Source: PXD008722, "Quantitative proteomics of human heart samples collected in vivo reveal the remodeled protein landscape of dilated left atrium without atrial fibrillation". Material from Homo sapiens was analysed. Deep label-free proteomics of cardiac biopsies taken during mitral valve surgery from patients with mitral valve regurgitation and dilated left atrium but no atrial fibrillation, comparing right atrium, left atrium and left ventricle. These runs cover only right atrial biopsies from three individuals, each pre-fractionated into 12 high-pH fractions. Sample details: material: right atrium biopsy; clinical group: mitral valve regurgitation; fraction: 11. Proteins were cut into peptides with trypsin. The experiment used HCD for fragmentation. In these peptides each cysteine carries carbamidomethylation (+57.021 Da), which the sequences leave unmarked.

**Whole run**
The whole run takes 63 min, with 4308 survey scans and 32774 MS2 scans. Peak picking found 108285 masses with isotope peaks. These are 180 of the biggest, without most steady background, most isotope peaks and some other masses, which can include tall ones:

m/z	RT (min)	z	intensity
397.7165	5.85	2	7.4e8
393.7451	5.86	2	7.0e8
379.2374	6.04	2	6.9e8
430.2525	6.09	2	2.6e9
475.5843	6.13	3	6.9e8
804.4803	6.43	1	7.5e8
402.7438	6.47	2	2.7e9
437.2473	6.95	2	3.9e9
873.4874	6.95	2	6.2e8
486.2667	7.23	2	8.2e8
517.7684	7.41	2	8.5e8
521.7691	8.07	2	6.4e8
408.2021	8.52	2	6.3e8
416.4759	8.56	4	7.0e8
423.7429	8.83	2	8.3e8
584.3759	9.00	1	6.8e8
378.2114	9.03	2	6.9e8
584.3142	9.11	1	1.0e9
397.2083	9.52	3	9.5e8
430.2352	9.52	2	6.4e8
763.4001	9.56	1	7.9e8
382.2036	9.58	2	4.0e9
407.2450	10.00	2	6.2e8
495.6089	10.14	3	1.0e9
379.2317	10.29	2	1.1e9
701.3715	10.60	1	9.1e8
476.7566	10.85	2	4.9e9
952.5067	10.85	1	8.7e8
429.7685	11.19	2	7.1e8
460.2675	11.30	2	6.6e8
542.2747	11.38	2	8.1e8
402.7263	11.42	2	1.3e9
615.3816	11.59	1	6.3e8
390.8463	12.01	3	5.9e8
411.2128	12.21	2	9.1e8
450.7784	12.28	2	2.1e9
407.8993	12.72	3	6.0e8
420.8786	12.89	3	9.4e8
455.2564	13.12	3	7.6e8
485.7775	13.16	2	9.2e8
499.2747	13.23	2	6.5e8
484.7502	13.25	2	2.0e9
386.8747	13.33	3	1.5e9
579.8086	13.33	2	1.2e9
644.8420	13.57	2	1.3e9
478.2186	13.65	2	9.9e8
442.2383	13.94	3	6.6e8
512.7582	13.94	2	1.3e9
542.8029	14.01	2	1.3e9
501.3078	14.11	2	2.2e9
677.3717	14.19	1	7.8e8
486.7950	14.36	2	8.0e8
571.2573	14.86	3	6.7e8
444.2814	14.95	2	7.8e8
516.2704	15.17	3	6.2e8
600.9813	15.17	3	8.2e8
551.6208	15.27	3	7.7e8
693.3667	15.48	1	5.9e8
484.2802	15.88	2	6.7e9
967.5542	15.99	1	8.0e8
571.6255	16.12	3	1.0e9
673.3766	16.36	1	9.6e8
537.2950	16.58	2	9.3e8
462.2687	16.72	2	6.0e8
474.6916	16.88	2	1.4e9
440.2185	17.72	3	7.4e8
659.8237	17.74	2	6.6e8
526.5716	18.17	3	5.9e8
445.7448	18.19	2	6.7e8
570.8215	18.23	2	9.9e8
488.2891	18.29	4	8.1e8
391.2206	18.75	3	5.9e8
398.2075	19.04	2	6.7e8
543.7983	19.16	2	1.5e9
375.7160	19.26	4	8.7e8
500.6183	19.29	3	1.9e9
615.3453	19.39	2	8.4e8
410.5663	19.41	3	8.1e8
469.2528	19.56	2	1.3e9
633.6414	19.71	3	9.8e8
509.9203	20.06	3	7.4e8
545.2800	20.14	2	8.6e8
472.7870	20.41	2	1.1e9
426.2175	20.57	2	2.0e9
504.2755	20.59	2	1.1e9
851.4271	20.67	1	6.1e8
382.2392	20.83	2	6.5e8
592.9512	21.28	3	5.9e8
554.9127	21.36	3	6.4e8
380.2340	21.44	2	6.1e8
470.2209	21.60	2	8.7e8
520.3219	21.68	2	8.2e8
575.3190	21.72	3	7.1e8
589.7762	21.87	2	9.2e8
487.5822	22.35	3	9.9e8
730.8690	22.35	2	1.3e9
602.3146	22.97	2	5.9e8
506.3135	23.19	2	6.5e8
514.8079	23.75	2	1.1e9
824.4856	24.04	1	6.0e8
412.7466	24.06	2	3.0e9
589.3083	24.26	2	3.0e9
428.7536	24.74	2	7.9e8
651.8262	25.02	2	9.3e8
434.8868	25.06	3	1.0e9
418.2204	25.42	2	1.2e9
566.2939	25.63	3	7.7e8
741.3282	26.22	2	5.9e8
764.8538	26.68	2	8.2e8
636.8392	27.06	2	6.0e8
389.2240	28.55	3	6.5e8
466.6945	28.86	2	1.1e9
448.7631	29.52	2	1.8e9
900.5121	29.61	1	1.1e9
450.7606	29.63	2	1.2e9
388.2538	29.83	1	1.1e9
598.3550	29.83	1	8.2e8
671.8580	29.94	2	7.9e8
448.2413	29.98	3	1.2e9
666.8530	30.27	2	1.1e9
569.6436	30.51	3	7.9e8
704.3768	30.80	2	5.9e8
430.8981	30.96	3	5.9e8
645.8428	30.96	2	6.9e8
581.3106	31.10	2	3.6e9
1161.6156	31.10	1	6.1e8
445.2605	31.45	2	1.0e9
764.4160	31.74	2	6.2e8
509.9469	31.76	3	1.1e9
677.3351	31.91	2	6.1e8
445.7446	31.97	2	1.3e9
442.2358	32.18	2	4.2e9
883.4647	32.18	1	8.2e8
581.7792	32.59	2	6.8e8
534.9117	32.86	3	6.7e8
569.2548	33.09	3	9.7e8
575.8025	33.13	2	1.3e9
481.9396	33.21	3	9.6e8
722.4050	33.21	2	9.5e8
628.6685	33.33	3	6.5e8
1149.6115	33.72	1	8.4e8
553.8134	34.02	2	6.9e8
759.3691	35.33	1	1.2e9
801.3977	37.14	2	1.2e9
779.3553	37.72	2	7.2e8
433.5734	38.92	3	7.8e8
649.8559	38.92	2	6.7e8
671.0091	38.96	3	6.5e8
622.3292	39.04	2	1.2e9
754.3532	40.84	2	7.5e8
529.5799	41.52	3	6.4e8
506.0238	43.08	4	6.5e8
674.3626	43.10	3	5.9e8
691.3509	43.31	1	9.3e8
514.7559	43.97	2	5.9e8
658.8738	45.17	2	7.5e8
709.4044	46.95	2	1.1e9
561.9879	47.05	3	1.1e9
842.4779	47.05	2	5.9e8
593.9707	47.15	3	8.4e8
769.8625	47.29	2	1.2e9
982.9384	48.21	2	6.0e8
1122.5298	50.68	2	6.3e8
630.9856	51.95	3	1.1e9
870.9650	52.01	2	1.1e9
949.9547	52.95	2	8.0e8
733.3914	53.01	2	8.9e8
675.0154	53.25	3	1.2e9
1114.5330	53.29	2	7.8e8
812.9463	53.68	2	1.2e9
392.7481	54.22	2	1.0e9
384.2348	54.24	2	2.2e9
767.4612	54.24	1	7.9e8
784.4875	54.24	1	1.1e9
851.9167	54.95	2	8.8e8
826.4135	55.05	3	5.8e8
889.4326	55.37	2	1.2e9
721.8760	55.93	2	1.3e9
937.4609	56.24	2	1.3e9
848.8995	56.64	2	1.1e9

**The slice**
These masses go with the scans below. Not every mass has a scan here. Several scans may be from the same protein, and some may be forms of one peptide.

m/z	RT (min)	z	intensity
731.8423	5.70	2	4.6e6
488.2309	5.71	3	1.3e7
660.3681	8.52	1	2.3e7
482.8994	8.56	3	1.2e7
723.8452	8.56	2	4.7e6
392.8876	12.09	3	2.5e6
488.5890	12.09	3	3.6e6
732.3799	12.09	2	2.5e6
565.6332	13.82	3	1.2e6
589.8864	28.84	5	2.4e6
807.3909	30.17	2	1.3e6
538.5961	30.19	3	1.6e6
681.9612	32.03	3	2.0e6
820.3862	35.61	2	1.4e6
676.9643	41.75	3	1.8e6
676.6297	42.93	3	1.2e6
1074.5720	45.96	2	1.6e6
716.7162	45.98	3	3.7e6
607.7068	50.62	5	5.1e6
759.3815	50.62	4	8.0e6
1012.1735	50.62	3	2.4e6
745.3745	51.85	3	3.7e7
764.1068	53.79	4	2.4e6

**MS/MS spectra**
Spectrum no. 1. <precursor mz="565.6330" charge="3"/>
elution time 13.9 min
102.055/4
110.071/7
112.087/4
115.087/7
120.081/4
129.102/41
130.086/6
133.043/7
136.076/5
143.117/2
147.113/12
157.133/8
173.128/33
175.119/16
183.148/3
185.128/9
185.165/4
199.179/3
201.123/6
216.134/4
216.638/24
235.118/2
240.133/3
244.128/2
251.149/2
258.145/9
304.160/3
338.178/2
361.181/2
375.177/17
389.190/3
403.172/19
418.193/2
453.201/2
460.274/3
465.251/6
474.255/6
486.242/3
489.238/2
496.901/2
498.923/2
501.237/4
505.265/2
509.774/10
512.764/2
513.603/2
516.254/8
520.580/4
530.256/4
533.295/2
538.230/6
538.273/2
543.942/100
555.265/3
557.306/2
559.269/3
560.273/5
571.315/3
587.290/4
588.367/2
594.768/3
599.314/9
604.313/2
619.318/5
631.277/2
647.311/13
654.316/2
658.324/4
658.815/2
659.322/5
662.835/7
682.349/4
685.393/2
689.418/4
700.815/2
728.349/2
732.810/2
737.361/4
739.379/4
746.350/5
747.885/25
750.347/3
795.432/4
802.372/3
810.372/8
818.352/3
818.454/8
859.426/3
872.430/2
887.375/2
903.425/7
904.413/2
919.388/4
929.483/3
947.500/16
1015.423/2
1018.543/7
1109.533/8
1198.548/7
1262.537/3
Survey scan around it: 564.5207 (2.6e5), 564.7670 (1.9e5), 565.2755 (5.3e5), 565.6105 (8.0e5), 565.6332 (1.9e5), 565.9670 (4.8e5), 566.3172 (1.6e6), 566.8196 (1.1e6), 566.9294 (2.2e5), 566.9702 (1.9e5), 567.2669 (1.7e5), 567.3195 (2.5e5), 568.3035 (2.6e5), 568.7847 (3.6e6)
Rank 1: SLGLSKGNKYSAQGER
Chance of being right: 0.99
Peak identities:
ion	m/z
a2	173.128
y14^2	747.885
y1	175.119
y6	647.311
b3	258.145
y10	1109.533
y7	810.372
y12^2	662.835
b2	201.123
y5	560.273
y11^2	619.318
immonium Y	136.076
immonium E	102.055
y15-H2O^2	795.432
y14-NH3^2	739.379
immonium R-NH3	112.087
b3-H2O	240.133
y10^2	555.265
y2	304.160
y12-NH3^2	654.316
y3	361.181
y4	489.238
y14^3	498.923
Further peaks fit a co-eluting peptide: LAEETKALEK [z=2] - y1 147.113, b2 185.128, y4 460.274, y5 588.367, y6 689.418, y8 947.500, y9 1018.543

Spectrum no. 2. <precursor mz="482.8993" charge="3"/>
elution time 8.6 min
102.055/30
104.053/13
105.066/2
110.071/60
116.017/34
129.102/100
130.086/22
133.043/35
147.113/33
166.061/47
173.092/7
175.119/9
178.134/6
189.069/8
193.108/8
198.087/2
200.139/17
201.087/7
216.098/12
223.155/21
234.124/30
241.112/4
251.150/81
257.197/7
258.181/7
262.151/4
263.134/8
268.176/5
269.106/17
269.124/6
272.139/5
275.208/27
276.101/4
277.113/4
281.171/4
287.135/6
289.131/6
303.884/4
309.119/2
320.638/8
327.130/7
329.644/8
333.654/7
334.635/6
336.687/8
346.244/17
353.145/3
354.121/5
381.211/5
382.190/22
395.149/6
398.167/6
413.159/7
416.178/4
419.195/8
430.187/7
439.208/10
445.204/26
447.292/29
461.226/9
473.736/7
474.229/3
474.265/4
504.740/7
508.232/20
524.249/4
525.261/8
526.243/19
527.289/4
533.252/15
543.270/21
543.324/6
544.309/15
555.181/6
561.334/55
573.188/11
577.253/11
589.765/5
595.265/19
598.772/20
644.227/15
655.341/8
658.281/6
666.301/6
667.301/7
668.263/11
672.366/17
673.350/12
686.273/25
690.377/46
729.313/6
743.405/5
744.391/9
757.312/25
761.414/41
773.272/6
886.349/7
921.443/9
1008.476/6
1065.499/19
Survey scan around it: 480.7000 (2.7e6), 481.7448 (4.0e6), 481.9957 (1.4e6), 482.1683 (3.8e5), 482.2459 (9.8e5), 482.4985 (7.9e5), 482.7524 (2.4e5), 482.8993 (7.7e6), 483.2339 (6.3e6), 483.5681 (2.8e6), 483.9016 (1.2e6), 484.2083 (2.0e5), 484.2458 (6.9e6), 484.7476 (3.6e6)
Rank 1: IHMGSCAENTAKK
Chance of being right: 0.99
Peak identities:
ion	m/z
y1-H2O	129.102
b2	251.150
immonium H	110.071
y5	561.334
y6	690.377
y7	761.414
immonium C(cam)	133.043
y1	147.113
immonium E	102.055
y4	447.292
y2	275.208
y12^3	445.204
b6	686.273
b7	757.312
b3	382.190
y1-NH3	130.086
a2	223.155
y11^2	598.772
b5-H2O	508.232
y10	1065.499
b5	526.243
int(AK)	200.139
y6-H2O	672.366
int(HM)	269.106
y3	346.244
y10^2	533.252
y5-NH3	544.309
immonium M	104.053
y6-NH3	673.350
int(NT)	216.098
b6-H2O	668.263
b4	439.208
y8	921.443
y7-NH3	744.391
y8^2	461.226
int(MG)	189.069
y6-H2O^2	336.687
int(HMGS)	413.159
y2-NH3	258.181
y9^2	504.740
b8	886.349
y12^2	667.301
int(TA)	173.092
y2-H2O	257.197
int(AE)	201.087
a6	658.281
int(NTA-H2O)	269.124
y9	1008.476
y5-H2O	543.324
int(NTA)	287.135
a7	729.313
b6-H2O^2	334.635
y7^2	381.211
y11-H2O^2	589.765
y7-H2O	743.405
y10-H2O^2	524.249
int(MGS)	276.101
y5^2	281.171
int(HM-CO)	241.112
int(AENT)	416.178
int(NT-H2O)	198.087

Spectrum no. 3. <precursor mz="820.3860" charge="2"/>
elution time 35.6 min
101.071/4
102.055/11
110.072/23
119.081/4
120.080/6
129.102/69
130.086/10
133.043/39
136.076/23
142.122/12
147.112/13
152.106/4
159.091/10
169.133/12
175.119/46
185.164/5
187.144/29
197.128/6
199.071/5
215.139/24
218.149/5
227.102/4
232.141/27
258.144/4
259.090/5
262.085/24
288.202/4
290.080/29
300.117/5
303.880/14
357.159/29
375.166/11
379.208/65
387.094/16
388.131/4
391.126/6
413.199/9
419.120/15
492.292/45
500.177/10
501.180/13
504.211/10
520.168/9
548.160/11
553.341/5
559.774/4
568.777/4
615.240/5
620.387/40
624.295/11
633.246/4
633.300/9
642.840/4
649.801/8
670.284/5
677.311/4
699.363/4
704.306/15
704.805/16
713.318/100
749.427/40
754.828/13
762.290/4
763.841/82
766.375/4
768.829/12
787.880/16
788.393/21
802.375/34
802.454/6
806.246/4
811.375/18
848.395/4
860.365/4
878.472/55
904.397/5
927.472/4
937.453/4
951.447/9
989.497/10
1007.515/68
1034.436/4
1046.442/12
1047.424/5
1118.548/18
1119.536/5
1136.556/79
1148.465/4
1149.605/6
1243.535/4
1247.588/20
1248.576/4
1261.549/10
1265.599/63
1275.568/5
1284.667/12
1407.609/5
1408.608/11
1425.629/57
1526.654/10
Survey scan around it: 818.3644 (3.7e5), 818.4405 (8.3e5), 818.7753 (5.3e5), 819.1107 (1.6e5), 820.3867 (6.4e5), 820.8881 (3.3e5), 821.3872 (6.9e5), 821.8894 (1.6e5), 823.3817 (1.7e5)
Rank 1: LTCEEEEEKIFGR
Chance of being right: 0.99
Peak identities:
ion	m/z
y11^2	713.318
y12^2	763.841
y9	1136.556
y8	1007.515
y3	379.208
y10	1265.599
y11	1425.629
y7	878.472
y1	175.119
y4	492.292
y5	620.387
y6	749.427
immonium C(cam)	133.043
a2	187.144
b3-H2O	357.159
int(CE)	290.080
y2	232.141
b2	215.139
int(TC)	262.085
y10-H2O	1247.588
p-H2O^2	811.375
y9-H2O	1118.548
y11-H2O^2 isotope	704.805
y11-H2O^2	704.306
int(CEE)	419.120
y12-H2O^2	754.828
y10-H2O^2	624.295
immonium E	102.055
int(CEEE)	548.160
b3	375.166
b4	504.211
b10	1261.549
y8-H2O	989.497
y10^2	633.300
int(TCEE)	520.168
immonium F	120.080
b2-H2O	197.128
int(TCE)	391.126
y11-H2O	1407.609
y9-NH3	1119.536
b5-H2O	615.240
int(EE)	259.090
b10-H2O	1243.535
b6	762.290
b5	633.246
b9	1148.465
y10-NH3	1248.576
y9^2	568.777
int(EK)	258.144
y9-H2O^2	559.774
int(EEE)	388.131

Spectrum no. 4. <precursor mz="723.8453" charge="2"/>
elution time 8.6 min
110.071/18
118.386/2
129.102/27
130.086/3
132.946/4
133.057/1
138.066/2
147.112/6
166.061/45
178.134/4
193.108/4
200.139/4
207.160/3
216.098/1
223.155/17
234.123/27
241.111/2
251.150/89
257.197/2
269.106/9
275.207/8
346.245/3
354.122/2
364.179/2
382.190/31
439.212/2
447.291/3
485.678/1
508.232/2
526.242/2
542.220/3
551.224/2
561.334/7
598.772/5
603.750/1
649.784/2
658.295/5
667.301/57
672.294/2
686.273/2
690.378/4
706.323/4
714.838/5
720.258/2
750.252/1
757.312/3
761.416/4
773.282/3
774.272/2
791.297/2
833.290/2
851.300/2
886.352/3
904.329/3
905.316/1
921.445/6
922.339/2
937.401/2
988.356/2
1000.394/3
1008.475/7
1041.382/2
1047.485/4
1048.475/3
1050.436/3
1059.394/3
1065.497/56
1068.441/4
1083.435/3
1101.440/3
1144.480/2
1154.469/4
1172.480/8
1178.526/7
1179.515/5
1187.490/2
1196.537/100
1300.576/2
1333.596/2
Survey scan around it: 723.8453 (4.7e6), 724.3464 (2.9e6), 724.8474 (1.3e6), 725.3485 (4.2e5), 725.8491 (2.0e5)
Same neutral mass as scan 2, in a different charge state and at about the same time. The peaks in common include scan 2's y5, y6, y7, y8, y9, y10, y11^2 and y12^2.
Rank 1: IHMGSCAENTAKK
Chance of being right: 0.99
Peak identities:
ion	m/z
y11	1196.537
b2	251.150
y12^2	667.301
y10	1065.497
b3	382.190
y1-H2O	129.102
immonium H	110.071
a2	223.155
int(HM)	269.106
b11	1172.480
y2	275.207
y9	1008.475
y11-H2O	1178.526
y5	561.334
y1	147.112
y8	921.445
y11-NH3	1179.515
p-H2O^2	714.838
y11^2	598.772
y12-H2O^2	658.295
y7	761.416
y6	690.378
b11-H2O	1154.469
y10-H2O	1047.485
int(AK)	200.139
y4	447.291
y3	346.245
b8	886.352
b9	1000.394
y1-NH3	130.086
b10-H2O^2	542.220
b10-H2O	1083.435
y10-NH3	1048.475
b7	757.312
b10	1101.440
b3-H2O	364.179
b12	1300.576
b6	686.273
int(HM-CO)	241.111
y2-H2O	257.197
b4	439.212
a11	1144.480
b5	526.242
y12	1333.596
b10^2	551.224
b5-H2O	508.232
int(NT)	216.098

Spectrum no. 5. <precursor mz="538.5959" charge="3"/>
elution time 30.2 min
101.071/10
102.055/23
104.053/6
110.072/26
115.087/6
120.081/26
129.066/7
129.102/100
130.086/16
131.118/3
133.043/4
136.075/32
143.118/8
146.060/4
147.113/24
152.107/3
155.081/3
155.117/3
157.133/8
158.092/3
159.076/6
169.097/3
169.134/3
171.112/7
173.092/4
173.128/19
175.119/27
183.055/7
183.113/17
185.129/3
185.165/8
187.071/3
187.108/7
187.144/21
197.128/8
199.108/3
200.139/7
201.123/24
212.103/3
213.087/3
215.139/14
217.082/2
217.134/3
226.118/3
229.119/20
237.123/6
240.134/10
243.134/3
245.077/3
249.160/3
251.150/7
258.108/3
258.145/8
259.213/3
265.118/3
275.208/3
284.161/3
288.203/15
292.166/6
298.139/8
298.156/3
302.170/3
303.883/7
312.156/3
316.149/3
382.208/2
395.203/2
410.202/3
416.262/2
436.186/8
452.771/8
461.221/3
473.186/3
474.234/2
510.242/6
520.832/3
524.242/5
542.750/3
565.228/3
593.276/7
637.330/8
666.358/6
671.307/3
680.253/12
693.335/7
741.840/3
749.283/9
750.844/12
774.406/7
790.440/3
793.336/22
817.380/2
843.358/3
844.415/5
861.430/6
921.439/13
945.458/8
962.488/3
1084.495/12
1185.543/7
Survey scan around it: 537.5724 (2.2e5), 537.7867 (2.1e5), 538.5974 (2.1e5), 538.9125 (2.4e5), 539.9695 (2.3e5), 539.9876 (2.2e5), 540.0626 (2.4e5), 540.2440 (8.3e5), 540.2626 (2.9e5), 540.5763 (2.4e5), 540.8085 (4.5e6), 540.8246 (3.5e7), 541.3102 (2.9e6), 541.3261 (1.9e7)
Rank 1: LDSLTYKIDECEK
Chance of being right: 0.99
Peak identities:
ion	m/z
y1-H2O	129.102
immonium Y	136.075
y1	147.113
a2	201.123
immonium E	102.055
y6	793.336
b2	229.119
y1-NH3	130.086
y7	921.439
y12^2	750.844
y5	680.253
y8	1084.495
y2-H2O	258.145
y3	436.186
b3-H2O	298.139
b6	693.335
y9	1185.543
y9^2	593.276
immonium C(cam)	133.043
int(SLT)	302.170
y4	565.228
y7^2	461.221
y8^2	542.750
y12-H2O^2	741.840
b3	316.149
int(SLT-H2O)	284.161

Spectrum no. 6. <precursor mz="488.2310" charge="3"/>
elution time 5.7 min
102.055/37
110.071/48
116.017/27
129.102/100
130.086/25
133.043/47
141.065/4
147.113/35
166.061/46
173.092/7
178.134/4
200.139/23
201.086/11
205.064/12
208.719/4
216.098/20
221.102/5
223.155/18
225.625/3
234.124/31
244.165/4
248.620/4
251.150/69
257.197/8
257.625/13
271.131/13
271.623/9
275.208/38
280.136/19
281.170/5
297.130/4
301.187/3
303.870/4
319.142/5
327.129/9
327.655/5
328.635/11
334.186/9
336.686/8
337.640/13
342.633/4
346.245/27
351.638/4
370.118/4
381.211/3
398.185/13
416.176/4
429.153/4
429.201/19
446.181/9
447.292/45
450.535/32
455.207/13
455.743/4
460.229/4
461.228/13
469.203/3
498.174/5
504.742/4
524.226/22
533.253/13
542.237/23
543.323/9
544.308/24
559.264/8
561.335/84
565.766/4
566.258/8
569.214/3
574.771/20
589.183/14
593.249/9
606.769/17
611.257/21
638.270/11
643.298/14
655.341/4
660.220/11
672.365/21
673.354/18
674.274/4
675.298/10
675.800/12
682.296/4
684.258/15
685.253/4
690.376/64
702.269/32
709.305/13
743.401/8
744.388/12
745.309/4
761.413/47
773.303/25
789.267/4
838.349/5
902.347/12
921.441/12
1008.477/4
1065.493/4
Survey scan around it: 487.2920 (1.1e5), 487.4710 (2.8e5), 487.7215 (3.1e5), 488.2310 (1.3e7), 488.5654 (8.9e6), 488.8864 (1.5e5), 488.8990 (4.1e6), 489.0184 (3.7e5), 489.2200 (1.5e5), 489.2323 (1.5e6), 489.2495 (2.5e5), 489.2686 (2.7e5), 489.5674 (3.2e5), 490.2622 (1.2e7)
Relative to scan 2, this peptide measures about 16.00 Da heavier. The peaks in common include scan 2's y7, y7^2, y8, y8^2, y9, y9^2, y10 and y10^2. Moved by the same mass: scan 2's b3 to 398.185, b4 to 455.207, b5 to 542.237, b6 to 702.269, b7 to 773.303.
Rank 1: IHM[Oxidation]GSCAENTAKK
Chance of being right: 0.99
Peak identities:
ion	m/z
y1-H2O	129.102
y5	561.335
b2	251.150
y6	690.376
immonium H	110.071
y7	761.413
immonium C(cam)	133.043
y4	447.292
y2	275.208
immonium E	102.055
y1	147.113
b6	702.269
y12^3	450.535
y3	346.245
y1-NH3	130.086
b7	773.303
y5-NH3	544.308
int(AK)	200.139
b5	542.237
b5-H2O	524.226
y6-H2O	672.365
y11-CH4SO^2	574.771
int(NT)	216.098
y6-NH3	673.354
a2	223.155
y11^2	606.769
b6-H2O	684.258
y12-CH4SO^2	643.298
y8^2	461.228
y10^2	533.253
b3	398.185
b7-CH4SO	709.305
b4	455.207
int(M[Oxidation]G)	205.064
b8	902.347
y7-NH3	744.388
y12^2 isotope	675.800
y8	921.441
int(AE)	201.086
b6-CH4SO	638.270
y12^2	675.298
y5-H2O	543.323
b5^2	271.623
b3-CH4SO	334.186
y6-H2O^2	336.686
y7-H2O	743.401
y2-H2O	257.197
int(TA)	173.092
y5^2	281.170
b8-CH4SO	838.349
b6^2	351.638
a7	745.309
int(AENT)	416.176
y10	1065.493
b6-H2O^2	342.633
y9^2	504.742
int(HM[Oxidation]GS)	429.153
a6	674.274
y9	1008.477
y7^2	381.211
int(TAK)	301.187

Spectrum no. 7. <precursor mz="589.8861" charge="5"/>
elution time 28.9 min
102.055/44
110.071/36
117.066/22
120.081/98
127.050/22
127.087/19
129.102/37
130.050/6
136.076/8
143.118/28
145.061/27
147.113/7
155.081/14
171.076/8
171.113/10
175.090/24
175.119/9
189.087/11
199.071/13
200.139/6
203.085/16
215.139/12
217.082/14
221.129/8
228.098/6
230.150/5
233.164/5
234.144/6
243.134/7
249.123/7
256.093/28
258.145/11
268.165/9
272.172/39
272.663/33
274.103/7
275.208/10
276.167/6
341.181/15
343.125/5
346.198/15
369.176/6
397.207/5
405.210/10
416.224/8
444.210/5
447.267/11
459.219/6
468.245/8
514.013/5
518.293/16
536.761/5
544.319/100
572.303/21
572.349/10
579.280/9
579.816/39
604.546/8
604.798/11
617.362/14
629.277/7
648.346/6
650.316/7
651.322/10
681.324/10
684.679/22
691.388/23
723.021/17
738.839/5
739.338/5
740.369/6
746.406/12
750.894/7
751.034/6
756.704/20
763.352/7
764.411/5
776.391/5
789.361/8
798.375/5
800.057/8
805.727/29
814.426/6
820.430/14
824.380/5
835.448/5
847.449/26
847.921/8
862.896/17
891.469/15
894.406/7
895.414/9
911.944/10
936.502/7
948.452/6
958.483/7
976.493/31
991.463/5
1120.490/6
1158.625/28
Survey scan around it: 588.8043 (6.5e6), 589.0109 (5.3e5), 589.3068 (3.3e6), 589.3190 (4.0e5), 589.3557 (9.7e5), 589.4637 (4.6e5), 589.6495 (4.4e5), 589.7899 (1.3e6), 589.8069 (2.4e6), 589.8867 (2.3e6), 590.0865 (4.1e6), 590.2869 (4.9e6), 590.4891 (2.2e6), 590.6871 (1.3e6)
Rank 1: GSESGIFTN[Deamidated]TKESSSHHPGIAEFPSRGK
Chance of being right: 0.65
Next best: other (prob. 0.35)
Peak identities:
ion	m/z
y5	544.319
immonium F	120.081
immonium E	102.055
y11^2	579.816
y1-H2O	129.102
immonium H	110.071
y5^2	272.663
y22^3	805.727
int(GI-CO)	143.118
y11	1158.625
b3-H2O	256.093
b2	145.061
y6	691.388
y19^3	684.679
b2-H2O	127.050
a2	117.066
y21^3	756.704
int(PG-CO)	127.087
y20^3	723.021
y6^2	346.198
y8	891.469
int(SE)	217.082
y7	820.430
int(PG)	155.081
int(SE-H2O)	199.071
int(SE-CO)	189.087
int(KE)	258.145
y4	447.267
y17^2	911.944
int(GI)	171.113
int(SGIF)	405.210
int(PGI)	268.165
int(PGIAE)	468.245
int(FT-CO)	221.129
b3	274.103
int(FT)	249.123
y1	147.113
y12^2	648.346
b4-H2O	343.125
int(TK)	230.150

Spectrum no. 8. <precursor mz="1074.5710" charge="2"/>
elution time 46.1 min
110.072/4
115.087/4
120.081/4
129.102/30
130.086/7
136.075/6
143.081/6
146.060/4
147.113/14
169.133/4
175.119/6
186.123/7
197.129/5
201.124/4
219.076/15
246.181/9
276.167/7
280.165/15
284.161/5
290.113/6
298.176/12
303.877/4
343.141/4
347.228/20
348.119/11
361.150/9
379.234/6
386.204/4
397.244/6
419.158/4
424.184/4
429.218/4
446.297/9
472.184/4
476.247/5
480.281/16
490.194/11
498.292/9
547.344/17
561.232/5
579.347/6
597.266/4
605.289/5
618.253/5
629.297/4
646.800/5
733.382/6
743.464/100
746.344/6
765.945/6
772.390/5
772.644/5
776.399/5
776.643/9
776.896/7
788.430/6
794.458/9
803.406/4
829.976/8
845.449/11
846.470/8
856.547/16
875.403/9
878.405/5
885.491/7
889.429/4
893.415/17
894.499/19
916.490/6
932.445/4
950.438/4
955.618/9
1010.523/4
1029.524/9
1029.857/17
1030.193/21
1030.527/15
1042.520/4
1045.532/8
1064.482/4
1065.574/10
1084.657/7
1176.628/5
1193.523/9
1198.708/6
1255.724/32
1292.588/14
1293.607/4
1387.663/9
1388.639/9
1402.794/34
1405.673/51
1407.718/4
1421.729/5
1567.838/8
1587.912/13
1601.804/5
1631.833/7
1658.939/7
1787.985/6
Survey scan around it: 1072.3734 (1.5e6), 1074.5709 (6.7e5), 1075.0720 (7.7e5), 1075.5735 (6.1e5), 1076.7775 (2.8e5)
Rank 1: AAW[Dioxidation]EAGKFGNEVIPVTVTVK
Chance of being right: 0.90
Peak identities:
ion	m/z
y7	743.464
b13	1405.673
y13	1402.794
y12	1255.724
y1-H2O	129.102
y3	347.228
y17^2	894.499
b8	893.415
y5	547.344
y8	856.547
y19-NH3^2	1030.527
int(PVT-H2O)	280.165
y1	147.113
b12	1292.588
y15	1587.912
int(PVT)	298.176
int(W[Dioxidation]E)	348.119
b4	490.194
p-H2O^2	1065.574
b13-NH3	1388.639
b13-H2O	1387.663
b3	361.150
y15^2	794.458
y4	446.297
y9	955.618
y2	246.181
b8-H2O	875.403
int(PVTVT)	498.292
b11	1193.523
y16^2	829.976
y1-NH3	130.086
y17-H2O^2	885.491
int(GK)	186.123
y10	1084.657
y16	1658.939
b2	143.081
b7	746.344
y14^2	765.945
y17	1787.985
int(AW[Dioxidation])	290.113
int(PVTV)	397.244
y11	1198.708
b15	1601.804
b6	618.253
b12^2	646.800
b5	561.232
int(PV)	197.129
int(PV-CO)	169.133
b9	950.438
int(EAGK)	386.204
a2	115.087
int(VT)	201.124
b11^2	597.266
b3-H2O	343.141
b10	1064.482
b4-H2O	472.184
int(AW[Dioxidation]E)	419.158
immonium F	120.081

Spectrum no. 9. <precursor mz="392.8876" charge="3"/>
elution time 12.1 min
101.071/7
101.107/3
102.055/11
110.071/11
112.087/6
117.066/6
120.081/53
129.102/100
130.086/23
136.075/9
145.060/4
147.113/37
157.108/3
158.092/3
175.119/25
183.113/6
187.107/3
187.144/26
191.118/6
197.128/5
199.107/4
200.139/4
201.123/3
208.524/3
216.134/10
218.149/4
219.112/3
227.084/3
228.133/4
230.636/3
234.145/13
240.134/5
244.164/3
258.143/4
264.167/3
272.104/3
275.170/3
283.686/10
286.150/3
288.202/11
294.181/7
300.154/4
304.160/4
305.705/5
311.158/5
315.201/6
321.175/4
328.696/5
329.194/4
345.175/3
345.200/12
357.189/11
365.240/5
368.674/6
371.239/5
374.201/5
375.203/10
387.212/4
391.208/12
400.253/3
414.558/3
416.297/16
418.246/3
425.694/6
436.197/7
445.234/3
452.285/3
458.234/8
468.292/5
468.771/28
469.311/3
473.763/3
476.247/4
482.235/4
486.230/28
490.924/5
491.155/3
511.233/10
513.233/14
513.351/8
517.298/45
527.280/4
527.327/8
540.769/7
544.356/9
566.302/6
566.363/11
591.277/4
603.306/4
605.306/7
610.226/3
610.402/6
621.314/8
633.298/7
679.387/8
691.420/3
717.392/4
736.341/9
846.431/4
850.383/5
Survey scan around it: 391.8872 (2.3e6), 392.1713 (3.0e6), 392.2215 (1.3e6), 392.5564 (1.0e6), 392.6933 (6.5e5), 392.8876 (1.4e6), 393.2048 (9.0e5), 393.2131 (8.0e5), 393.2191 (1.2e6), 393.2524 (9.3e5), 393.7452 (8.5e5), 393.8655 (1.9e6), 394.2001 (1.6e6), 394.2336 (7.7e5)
Rank 1: REAEFQKLR
Chance of being right: 0.99
Peak identities:
ion	m/z
immonium F	120.081
b4	486.230
y1	175.119
y3	416.297
immonium E	102.055
y2	288.202
b3	357.189
y4	544.356
y4-NH3	527.327
a4	458.234
a5	605.306
b5	633.298
immonium Q	101.071
immonium R-NH3	112.087
a3	329.194
p-NH3^3	387.212
y3-NH3^2	200.139
y5	691.420
b2	286.150
immonium K	101.107
b7^2	445.234
y1-H2O	157.108
y1-NH3	158.092
y4-NH3^2	264.167

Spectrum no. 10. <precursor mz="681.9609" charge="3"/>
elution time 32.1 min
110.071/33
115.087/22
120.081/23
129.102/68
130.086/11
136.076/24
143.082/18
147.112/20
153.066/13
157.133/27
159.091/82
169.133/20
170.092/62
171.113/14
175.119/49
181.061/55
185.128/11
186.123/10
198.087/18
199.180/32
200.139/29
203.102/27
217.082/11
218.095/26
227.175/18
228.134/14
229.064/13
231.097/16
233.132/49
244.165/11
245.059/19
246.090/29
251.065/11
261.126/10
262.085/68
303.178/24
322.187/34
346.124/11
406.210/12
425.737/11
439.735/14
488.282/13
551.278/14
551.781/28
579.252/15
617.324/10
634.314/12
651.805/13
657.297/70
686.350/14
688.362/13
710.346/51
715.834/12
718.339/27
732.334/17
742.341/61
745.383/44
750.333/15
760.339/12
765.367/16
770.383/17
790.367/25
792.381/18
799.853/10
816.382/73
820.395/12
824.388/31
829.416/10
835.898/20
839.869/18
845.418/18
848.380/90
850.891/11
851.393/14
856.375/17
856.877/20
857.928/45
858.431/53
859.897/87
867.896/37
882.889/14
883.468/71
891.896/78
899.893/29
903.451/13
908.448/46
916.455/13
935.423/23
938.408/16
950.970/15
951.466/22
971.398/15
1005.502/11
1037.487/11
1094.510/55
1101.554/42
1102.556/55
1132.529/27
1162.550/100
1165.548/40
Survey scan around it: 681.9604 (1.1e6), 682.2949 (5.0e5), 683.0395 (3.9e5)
Rank 1: NM[Oxidation]SPDLRQDFNMM[Oxidation]EQR
Chance of being right: 0.90
Next best: NM[Oxidation]SPDLRQDFNM[Oxidation]MEQR (prob. 0.10)
Same sequence; the site is what is uncertain.
Peak identities (top candidate):
ion	m/z
y13^2	848.380
y14-CH4SO^2	859.897
y14^2	891.896
y13-CH4SO^2	816.382
b2	262.085
y11^2	742.341
y11-CH4SO^2	710.346
y1	175.119
y2	303.178
immonium F	120.081
b2-NH3	245.059
b2-CH4SO	198.087
y13-NH3^2	839.869
y7	971.398
y4	579.252
y14-H2O^2	882.889
y6-CH4SO	760.339
y12^2	799.853

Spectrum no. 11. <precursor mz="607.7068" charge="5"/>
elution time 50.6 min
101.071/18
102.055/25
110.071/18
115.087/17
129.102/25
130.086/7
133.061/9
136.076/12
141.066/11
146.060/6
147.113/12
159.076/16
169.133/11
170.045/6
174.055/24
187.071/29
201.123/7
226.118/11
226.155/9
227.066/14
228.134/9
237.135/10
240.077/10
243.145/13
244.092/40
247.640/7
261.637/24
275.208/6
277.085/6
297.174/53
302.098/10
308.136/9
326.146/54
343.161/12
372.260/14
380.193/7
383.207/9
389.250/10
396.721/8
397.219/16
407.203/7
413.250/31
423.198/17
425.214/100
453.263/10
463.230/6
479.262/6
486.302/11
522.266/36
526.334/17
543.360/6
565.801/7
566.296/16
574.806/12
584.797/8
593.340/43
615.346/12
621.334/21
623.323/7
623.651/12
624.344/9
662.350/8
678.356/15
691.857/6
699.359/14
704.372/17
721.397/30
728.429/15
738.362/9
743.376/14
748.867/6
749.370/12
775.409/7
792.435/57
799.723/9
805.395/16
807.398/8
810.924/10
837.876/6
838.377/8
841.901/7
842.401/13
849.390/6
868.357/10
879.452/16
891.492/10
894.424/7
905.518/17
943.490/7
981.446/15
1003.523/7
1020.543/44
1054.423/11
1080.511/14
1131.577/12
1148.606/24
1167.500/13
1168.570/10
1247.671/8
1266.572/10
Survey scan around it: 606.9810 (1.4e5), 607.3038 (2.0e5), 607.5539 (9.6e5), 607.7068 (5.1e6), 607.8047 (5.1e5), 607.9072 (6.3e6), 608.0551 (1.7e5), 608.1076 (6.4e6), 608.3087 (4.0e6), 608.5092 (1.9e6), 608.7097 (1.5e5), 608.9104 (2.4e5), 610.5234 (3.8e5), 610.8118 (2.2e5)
Rank 1: STHVPVGEDQVQHMELVQDLAQGFNKK
Chance of being right: 0.99
Peak identities:
ion	m/z
b4	425.214
y7	792.435
b3	326.146
y5^2	297.174
y9	1020.543
y5	593.340
int(DQ)	244.092
b5	522.266
y6	721.397
int(GE)	187.071
immonium E	102.055
y1-H2O	129.102
b5^2	261.637
y10	1148.606
b6	621.334
immonium H	110.071
immonium Q	101.071
y8	905.518
y6-NH3	704.372
a4	397.219
y15^2	879.452
y10-NH3^2	566.296
y21^3	805.395
int(GE-CO)	159.076
b7	678.356
y19^3	743.376
int(NK)	243.145
y1	147.113
y10-NH3	1131.577
y10^2	574.806
int(DQV)	343.161
int(GED)	302.098
y8^2	453.263
int(HV)	237.135
y14^2	810.924
y3	389.250
b3-H2O	308.136
int(QV)	228.134
y11^2	624.344
b15^2 isotope	838.377
b8	807.398
y7^2	396.721
y11	1247.671
y17^3	662.350
y16^2	943.490
y1-NH3	130.086
y7-NH3	775.409
b4-H2O	407.203
y9-NH3	1003.523
y10-H2O^2	565.801
b16^2	894.424
b15^2	837.876
y2	275.208

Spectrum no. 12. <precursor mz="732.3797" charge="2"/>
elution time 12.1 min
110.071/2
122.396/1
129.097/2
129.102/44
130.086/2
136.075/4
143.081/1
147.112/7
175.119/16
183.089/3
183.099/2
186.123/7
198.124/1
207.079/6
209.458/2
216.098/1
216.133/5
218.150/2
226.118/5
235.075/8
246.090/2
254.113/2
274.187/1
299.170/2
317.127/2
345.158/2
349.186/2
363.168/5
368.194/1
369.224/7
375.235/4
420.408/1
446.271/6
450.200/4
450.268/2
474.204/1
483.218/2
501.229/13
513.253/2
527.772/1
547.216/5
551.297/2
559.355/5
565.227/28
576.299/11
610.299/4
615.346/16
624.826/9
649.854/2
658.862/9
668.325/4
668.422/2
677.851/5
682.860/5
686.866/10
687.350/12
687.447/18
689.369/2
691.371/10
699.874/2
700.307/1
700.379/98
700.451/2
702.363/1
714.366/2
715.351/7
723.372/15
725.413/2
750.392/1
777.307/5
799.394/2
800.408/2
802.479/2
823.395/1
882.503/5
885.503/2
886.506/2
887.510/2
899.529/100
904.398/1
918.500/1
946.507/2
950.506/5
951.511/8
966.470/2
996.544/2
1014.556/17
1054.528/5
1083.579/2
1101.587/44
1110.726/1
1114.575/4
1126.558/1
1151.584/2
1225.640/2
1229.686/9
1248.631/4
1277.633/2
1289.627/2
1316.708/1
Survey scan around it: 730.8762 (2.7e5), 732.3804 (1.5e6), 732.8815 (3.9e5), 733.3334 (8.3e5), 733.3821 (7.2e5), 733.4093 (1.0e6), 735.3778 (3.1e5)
Rank 1: M[Oxidation]SKSDPDKLATVR
Chance of being right: 0.99
Peak identities:
ion	m/z
y8	899.529
p-CH4SO^2	700.379
y10	1101.587
b5	565.227
y6	687.447
y9	1014.556
y1	175.119
y11^2	615.346
p-H2O^2	723.372
b9-NH3^2	501.229
y12^2	658.862
y11	1229.686
b2	235.075
a2	207.079
y4	446.271
int(SK)	216.133
b7	777.307
b5-H2O	547.216
y8-NH3	882.503
y5	559.355
b3	363.168
b4	450.200
y3	375.235
y10^2	551.297
b3-H2O	345.158
y10-H2O	1083.579
y8^2	450.268
y7	802.479
b12	1289.627
b3-CH4SO	299.170
y9-H2O	996.544
b12-CH4SO	1225.640
y12-H2O^2	649.854
y12	1316.708
y2	274.187
int(SK-H2O)	198.124

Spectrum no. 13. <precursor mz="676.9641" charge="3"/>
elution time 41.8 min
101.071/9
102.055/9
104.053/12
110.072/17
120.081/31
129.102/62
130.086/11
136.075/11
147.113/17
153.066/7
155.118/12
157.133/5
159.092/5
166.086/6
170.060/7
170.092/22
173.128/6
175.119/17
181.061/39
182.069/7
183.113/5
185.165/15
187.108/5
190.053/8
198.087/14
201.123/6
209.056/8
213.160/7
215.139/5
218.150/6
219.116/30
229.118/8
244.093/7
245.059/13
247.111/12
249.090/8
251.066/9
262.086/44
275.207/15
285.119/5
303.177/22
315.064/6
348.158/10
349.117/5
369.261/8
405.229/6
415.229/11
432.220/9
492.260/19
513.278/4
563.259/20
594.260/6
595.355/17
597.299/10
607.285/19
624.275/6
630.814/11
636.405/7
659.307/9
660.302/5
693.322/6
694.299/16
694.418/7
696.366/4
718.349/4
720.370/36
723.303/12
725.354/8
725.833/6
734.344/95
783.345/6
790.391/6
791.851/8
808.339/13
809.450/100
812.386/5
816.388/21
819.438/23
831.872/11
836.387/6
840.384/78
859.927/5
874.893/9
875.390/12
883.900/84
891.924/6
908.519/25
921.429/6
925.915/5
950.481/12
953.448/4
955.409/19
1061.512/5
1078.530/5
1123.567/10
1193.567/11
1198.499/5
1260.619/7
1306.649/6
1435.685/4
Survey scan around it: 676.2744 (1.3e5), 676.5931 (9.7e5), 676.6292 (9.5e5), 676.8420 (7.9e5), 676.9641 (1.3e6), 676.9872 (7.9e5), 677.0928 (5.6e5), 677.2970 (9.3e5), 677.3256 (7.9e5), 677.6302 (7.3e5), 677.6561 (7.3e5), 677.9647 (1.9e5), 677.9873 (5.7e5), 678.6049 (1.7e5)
Rank 1: NM[Oxidation]SPDLRQDFNMMEQR with an M+1 precursor
Chance of being right: 0.99
Peak identities:
ion	m/z
y11^2	734.344
y14^2	883.900
y13^2	840.384
b2	262.086
immonium F	120.081
y2	303.177
y4	563.259
y7	955.409
y1	175.119
y5	694.299
b2-CH4SO	198.087
y6	808.339
b2-NH3	245.059
y14-NH3^2	875.390
immonium M	104.053
y13-NH3^2	831.872
immonium E	102.055
y3	432.220
immonium Q	101.071
y14-H2O^2	874.893
int(PDLRQD)	725.354
y12^2	791.851
y11-NH3^2	725.833
y12-NH3^2	783.345
b3-CH4SO	285.119
b3	349.117
y9	1198.499
int(DLRQ)	513.278

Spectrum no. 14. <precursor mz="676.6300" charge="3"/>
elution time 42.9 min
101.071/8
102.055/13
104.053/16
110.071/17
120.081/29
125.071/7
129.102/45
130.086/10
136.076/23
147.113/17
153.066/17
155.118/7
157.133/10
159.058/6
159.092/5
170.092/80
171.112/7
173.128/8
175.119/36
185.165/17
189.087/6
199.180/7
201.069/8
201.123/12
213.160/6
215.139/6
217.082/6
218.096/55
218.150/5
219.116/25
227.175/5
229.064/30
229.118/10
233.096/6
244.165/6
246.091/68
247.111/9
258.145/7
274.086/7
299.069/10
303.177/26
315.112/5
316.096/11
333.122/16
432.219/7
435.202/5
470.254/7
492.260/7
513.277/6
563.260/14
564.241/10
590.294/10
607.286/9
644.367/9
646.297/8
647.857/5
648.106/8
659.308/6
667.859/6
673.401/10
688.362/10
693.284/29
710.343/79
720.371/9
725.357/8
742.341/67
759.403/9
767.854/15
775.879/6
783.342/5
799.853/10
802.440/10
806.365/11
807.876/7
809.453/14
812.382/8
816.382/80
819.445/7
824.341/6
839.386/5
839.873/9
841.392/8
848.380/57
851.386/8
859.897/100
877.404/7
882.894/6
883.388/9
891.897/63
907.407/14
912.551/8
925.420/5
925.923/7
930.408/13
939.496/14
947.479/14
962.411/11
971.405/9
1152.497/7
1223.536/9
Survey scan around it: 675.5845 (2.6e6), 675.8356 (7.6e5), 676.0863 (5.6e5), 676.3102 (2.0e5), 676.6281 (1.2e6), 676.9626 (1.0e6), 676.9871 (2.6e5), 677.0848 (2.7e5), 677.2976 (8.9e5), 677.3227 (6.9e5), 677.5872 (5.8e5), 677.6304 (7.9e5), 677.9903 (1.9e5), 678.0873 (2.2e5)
Relative to scan 10, the neutral mass is about 15.99 Da lighter. The peaks in common include that scan's y1, y2, y7, y11^2, y12^2, y13^2 and y14^2. Shifted by that mass: that scan's b2 to 246.091, y4 to 563.260.
Rank 1: NMSPDLRQDFNM[Oxidation]MEQR
Chance of being right: 0.98
Peak identities:
ion	m/z
y14-CH4SO^2	859.897
y13-CH4SO^2	816.382
y11-CH4SO^2	710.343
b2	246.091
y11^2	742.341
y14^2	891.897
y13^2	848.380
a2	218.096
y1	175.119
b2-NH3	229.064
immonium F	120.081
y2	303.177
b3	333.122
immonium M	104.053
y12-CH4SO^2	767.854
y7-CH4SO	907.407
y4	563.260
immonium E	102.055
b3-NH3	316.096
y12^2	799.853
y13-NH3^2	839.873
y14-NH3^2	883.388
y7	971.405
int(PDLRQD)	725.357
y5-CH4SO	646.297
immonium Q	101.071
y3	432.219
y6	824.341
int(DLRQ)	513.277
y14-H2O^2	882.894
b3-H2O	315.112
b8-NH3	925.420

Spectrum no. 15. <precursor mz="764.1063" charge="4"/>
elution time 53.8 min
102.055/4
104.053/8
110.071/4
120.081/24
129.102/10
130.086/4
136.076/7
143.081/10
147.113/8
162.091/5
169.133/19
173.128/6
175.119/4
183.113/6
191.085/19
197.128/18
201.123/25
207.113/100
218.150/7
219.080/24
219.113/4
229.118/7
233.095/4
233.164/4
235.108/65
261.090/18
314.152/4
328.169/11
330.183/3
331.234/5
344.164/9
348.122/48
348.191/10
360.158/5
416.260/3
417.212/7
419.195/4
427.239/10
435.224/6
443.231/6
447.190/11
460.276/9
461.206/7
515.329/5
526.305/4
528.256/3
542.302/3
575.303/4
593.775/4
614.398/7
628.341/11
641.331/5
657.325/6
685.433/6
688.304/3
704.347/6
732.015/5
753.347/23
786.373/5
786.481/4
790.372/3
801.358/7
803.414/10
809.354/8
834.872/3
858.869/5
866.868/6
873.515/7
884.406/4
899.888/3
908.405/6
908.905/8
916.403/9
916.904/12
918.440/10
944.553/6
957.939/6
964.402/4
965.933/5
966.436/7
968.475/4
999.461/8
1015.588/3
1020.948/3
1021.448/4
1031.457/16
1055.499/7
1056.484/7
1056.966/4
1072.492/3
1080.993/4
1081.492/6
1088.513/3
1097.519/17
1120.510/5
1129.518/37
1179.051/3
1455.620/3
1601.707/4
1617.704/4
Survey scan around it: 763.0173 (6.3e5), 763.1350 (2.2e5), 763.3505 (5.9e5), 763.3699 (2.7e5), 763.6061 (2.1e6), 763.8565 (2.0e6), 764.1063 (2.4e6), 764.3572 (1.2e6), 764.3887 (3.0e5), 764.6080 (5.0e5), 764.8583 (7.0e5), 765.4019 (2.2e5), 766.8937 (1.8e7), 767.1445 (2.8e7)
Rank 1: SFISM[Oxidation]EVPVMVVN[Deamidated]GKDDMHDVEDELAK with an M+2 precursor
Chance of being right: 0.90
Peak identities:
ion	m/z
a2	207.113
b2	235.108
y2-NH3	201.123
immonium F	120.081
int(PVM)	328.169
y8	918.440
b3	348.191
y7	803.414
int(VPVM)	427.239
y1-H2O	129.102
y6-NH3^2	344.164
y4	460.276
immonium M	104.053
y1	147.113
y16^2 isotope	908.905
y14^2	801.358
y2	218.150
b4-H2O	417.212
y9	1055.499
y16^2	908.405
b4	435.224
y6	704.347
y17^2	957.939
y3	331.234
y15^2	858.869
int(PVMVVN[Deamidated])	641.331
immonium E	102.055
y5	575.303
immonium H	110.071
y14	1601.707
y10^2	593.775
y1-NH3	130.086
int(PVMVV)	526.305
y9^2	528.256
b3-H2O	330.183
y16-NH3^2	899.888

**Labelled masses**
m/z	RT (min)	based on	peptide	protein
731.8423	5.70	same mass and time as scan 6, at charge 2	IHM[Oxidation]GSCAENTAKK	ACAT1
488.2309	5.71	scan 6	IHM[Oxidation]GSCAENTAKK	ACAT1
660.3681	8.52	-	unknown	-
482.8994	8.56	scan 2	IHMGSCAENTAKK	ACAT1
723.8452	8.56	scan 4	IHMGSCAENTAKK	ACAT1
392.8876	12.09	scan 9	REAEFQKLR	MYH8
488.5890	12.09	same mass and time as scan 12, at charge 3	M[Oxidation]SKSDPDKLATVR	WARS2
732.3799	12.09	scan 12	M[Oxidation]SKSDPDKLATVR	WARS2
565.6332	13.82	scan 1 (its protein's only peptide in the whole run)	SLGLSKGNKYSAQGER	EEF1E1 (rests on one peptide)
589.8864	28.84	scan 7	GSESGIFTN[Deamidated]TKESSSHHPGIAEFPSRGK (uncertain)	FGA, if the peptide is right
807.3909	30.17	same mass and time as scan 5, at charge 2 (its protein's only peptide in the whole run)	LDSLTYKIDECEK	CLCC1 (rests on one peptide)
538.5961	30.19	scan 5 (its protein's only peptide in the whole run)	LDSLTYKIDECEK	CLCC1 (rests on one peptide)
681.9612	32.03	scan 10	NM[Oxidation]SPDLRQDFNMM[Oxidation]EQR (site uncertain)	ADD3
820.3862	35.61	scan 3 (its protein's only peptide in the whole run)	LTCEEEEEKIFGR	SMARCA2 (rests on one peptide)
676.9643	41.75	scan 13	NM[Oxidation]SPDLRQDFNMMEQR with an M+1 precursor	ADD3
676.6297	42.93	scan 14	NMSPDLRQDFNM[Oxidation]MEQR	ADD3
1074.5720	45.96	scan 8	AAW[Dioxidation]EAGKFGNEVIPVTVTVK	ACAT1
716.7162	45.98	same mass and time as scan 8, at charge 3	AAW[Dioxidation]EAGKFGNEVIPVTVTVK	ACAT1
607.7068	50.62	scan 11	STHVPVGEDQVQHMELVQDLAQGFNKK	WARS2
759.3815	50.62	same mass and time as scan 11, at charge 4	STHVPVGEDQVQHMELVQDLAQGFNKK	WARS2
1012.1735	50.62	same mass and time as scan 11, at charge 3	STHVPVGEDQVQHMELVQDLAQGFNKK	WARS2
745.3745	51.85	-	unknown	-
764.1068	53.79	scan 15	SFISM[Oxidation]EVPVMVVN[Deamidated]GKDDMHDVEDELAK with an M+2 precursor	ADD3

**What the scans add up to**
- Scans 2, 4, 6 and 8: 2 peptides of Acetyl-CoA acetyltransferase, mitochondrial (ACAT1, P24752). These scans cover residues 191-203 and 224-243 of its 427 residues.
- Scans 10, 13, 14 and 15: 2 peptides of Gamma-adducin (ADD3, Q9UEY8). These scans cover residues 40-55 and 618-644 of its 706 residues.
- Scans 11 and 12: 2 peptides of Tryptophan--tRNA ligase, mitochondrial (WARS2, Q9UGM6). These scans cover residues 173-199 and 227-239 of its 360 residues.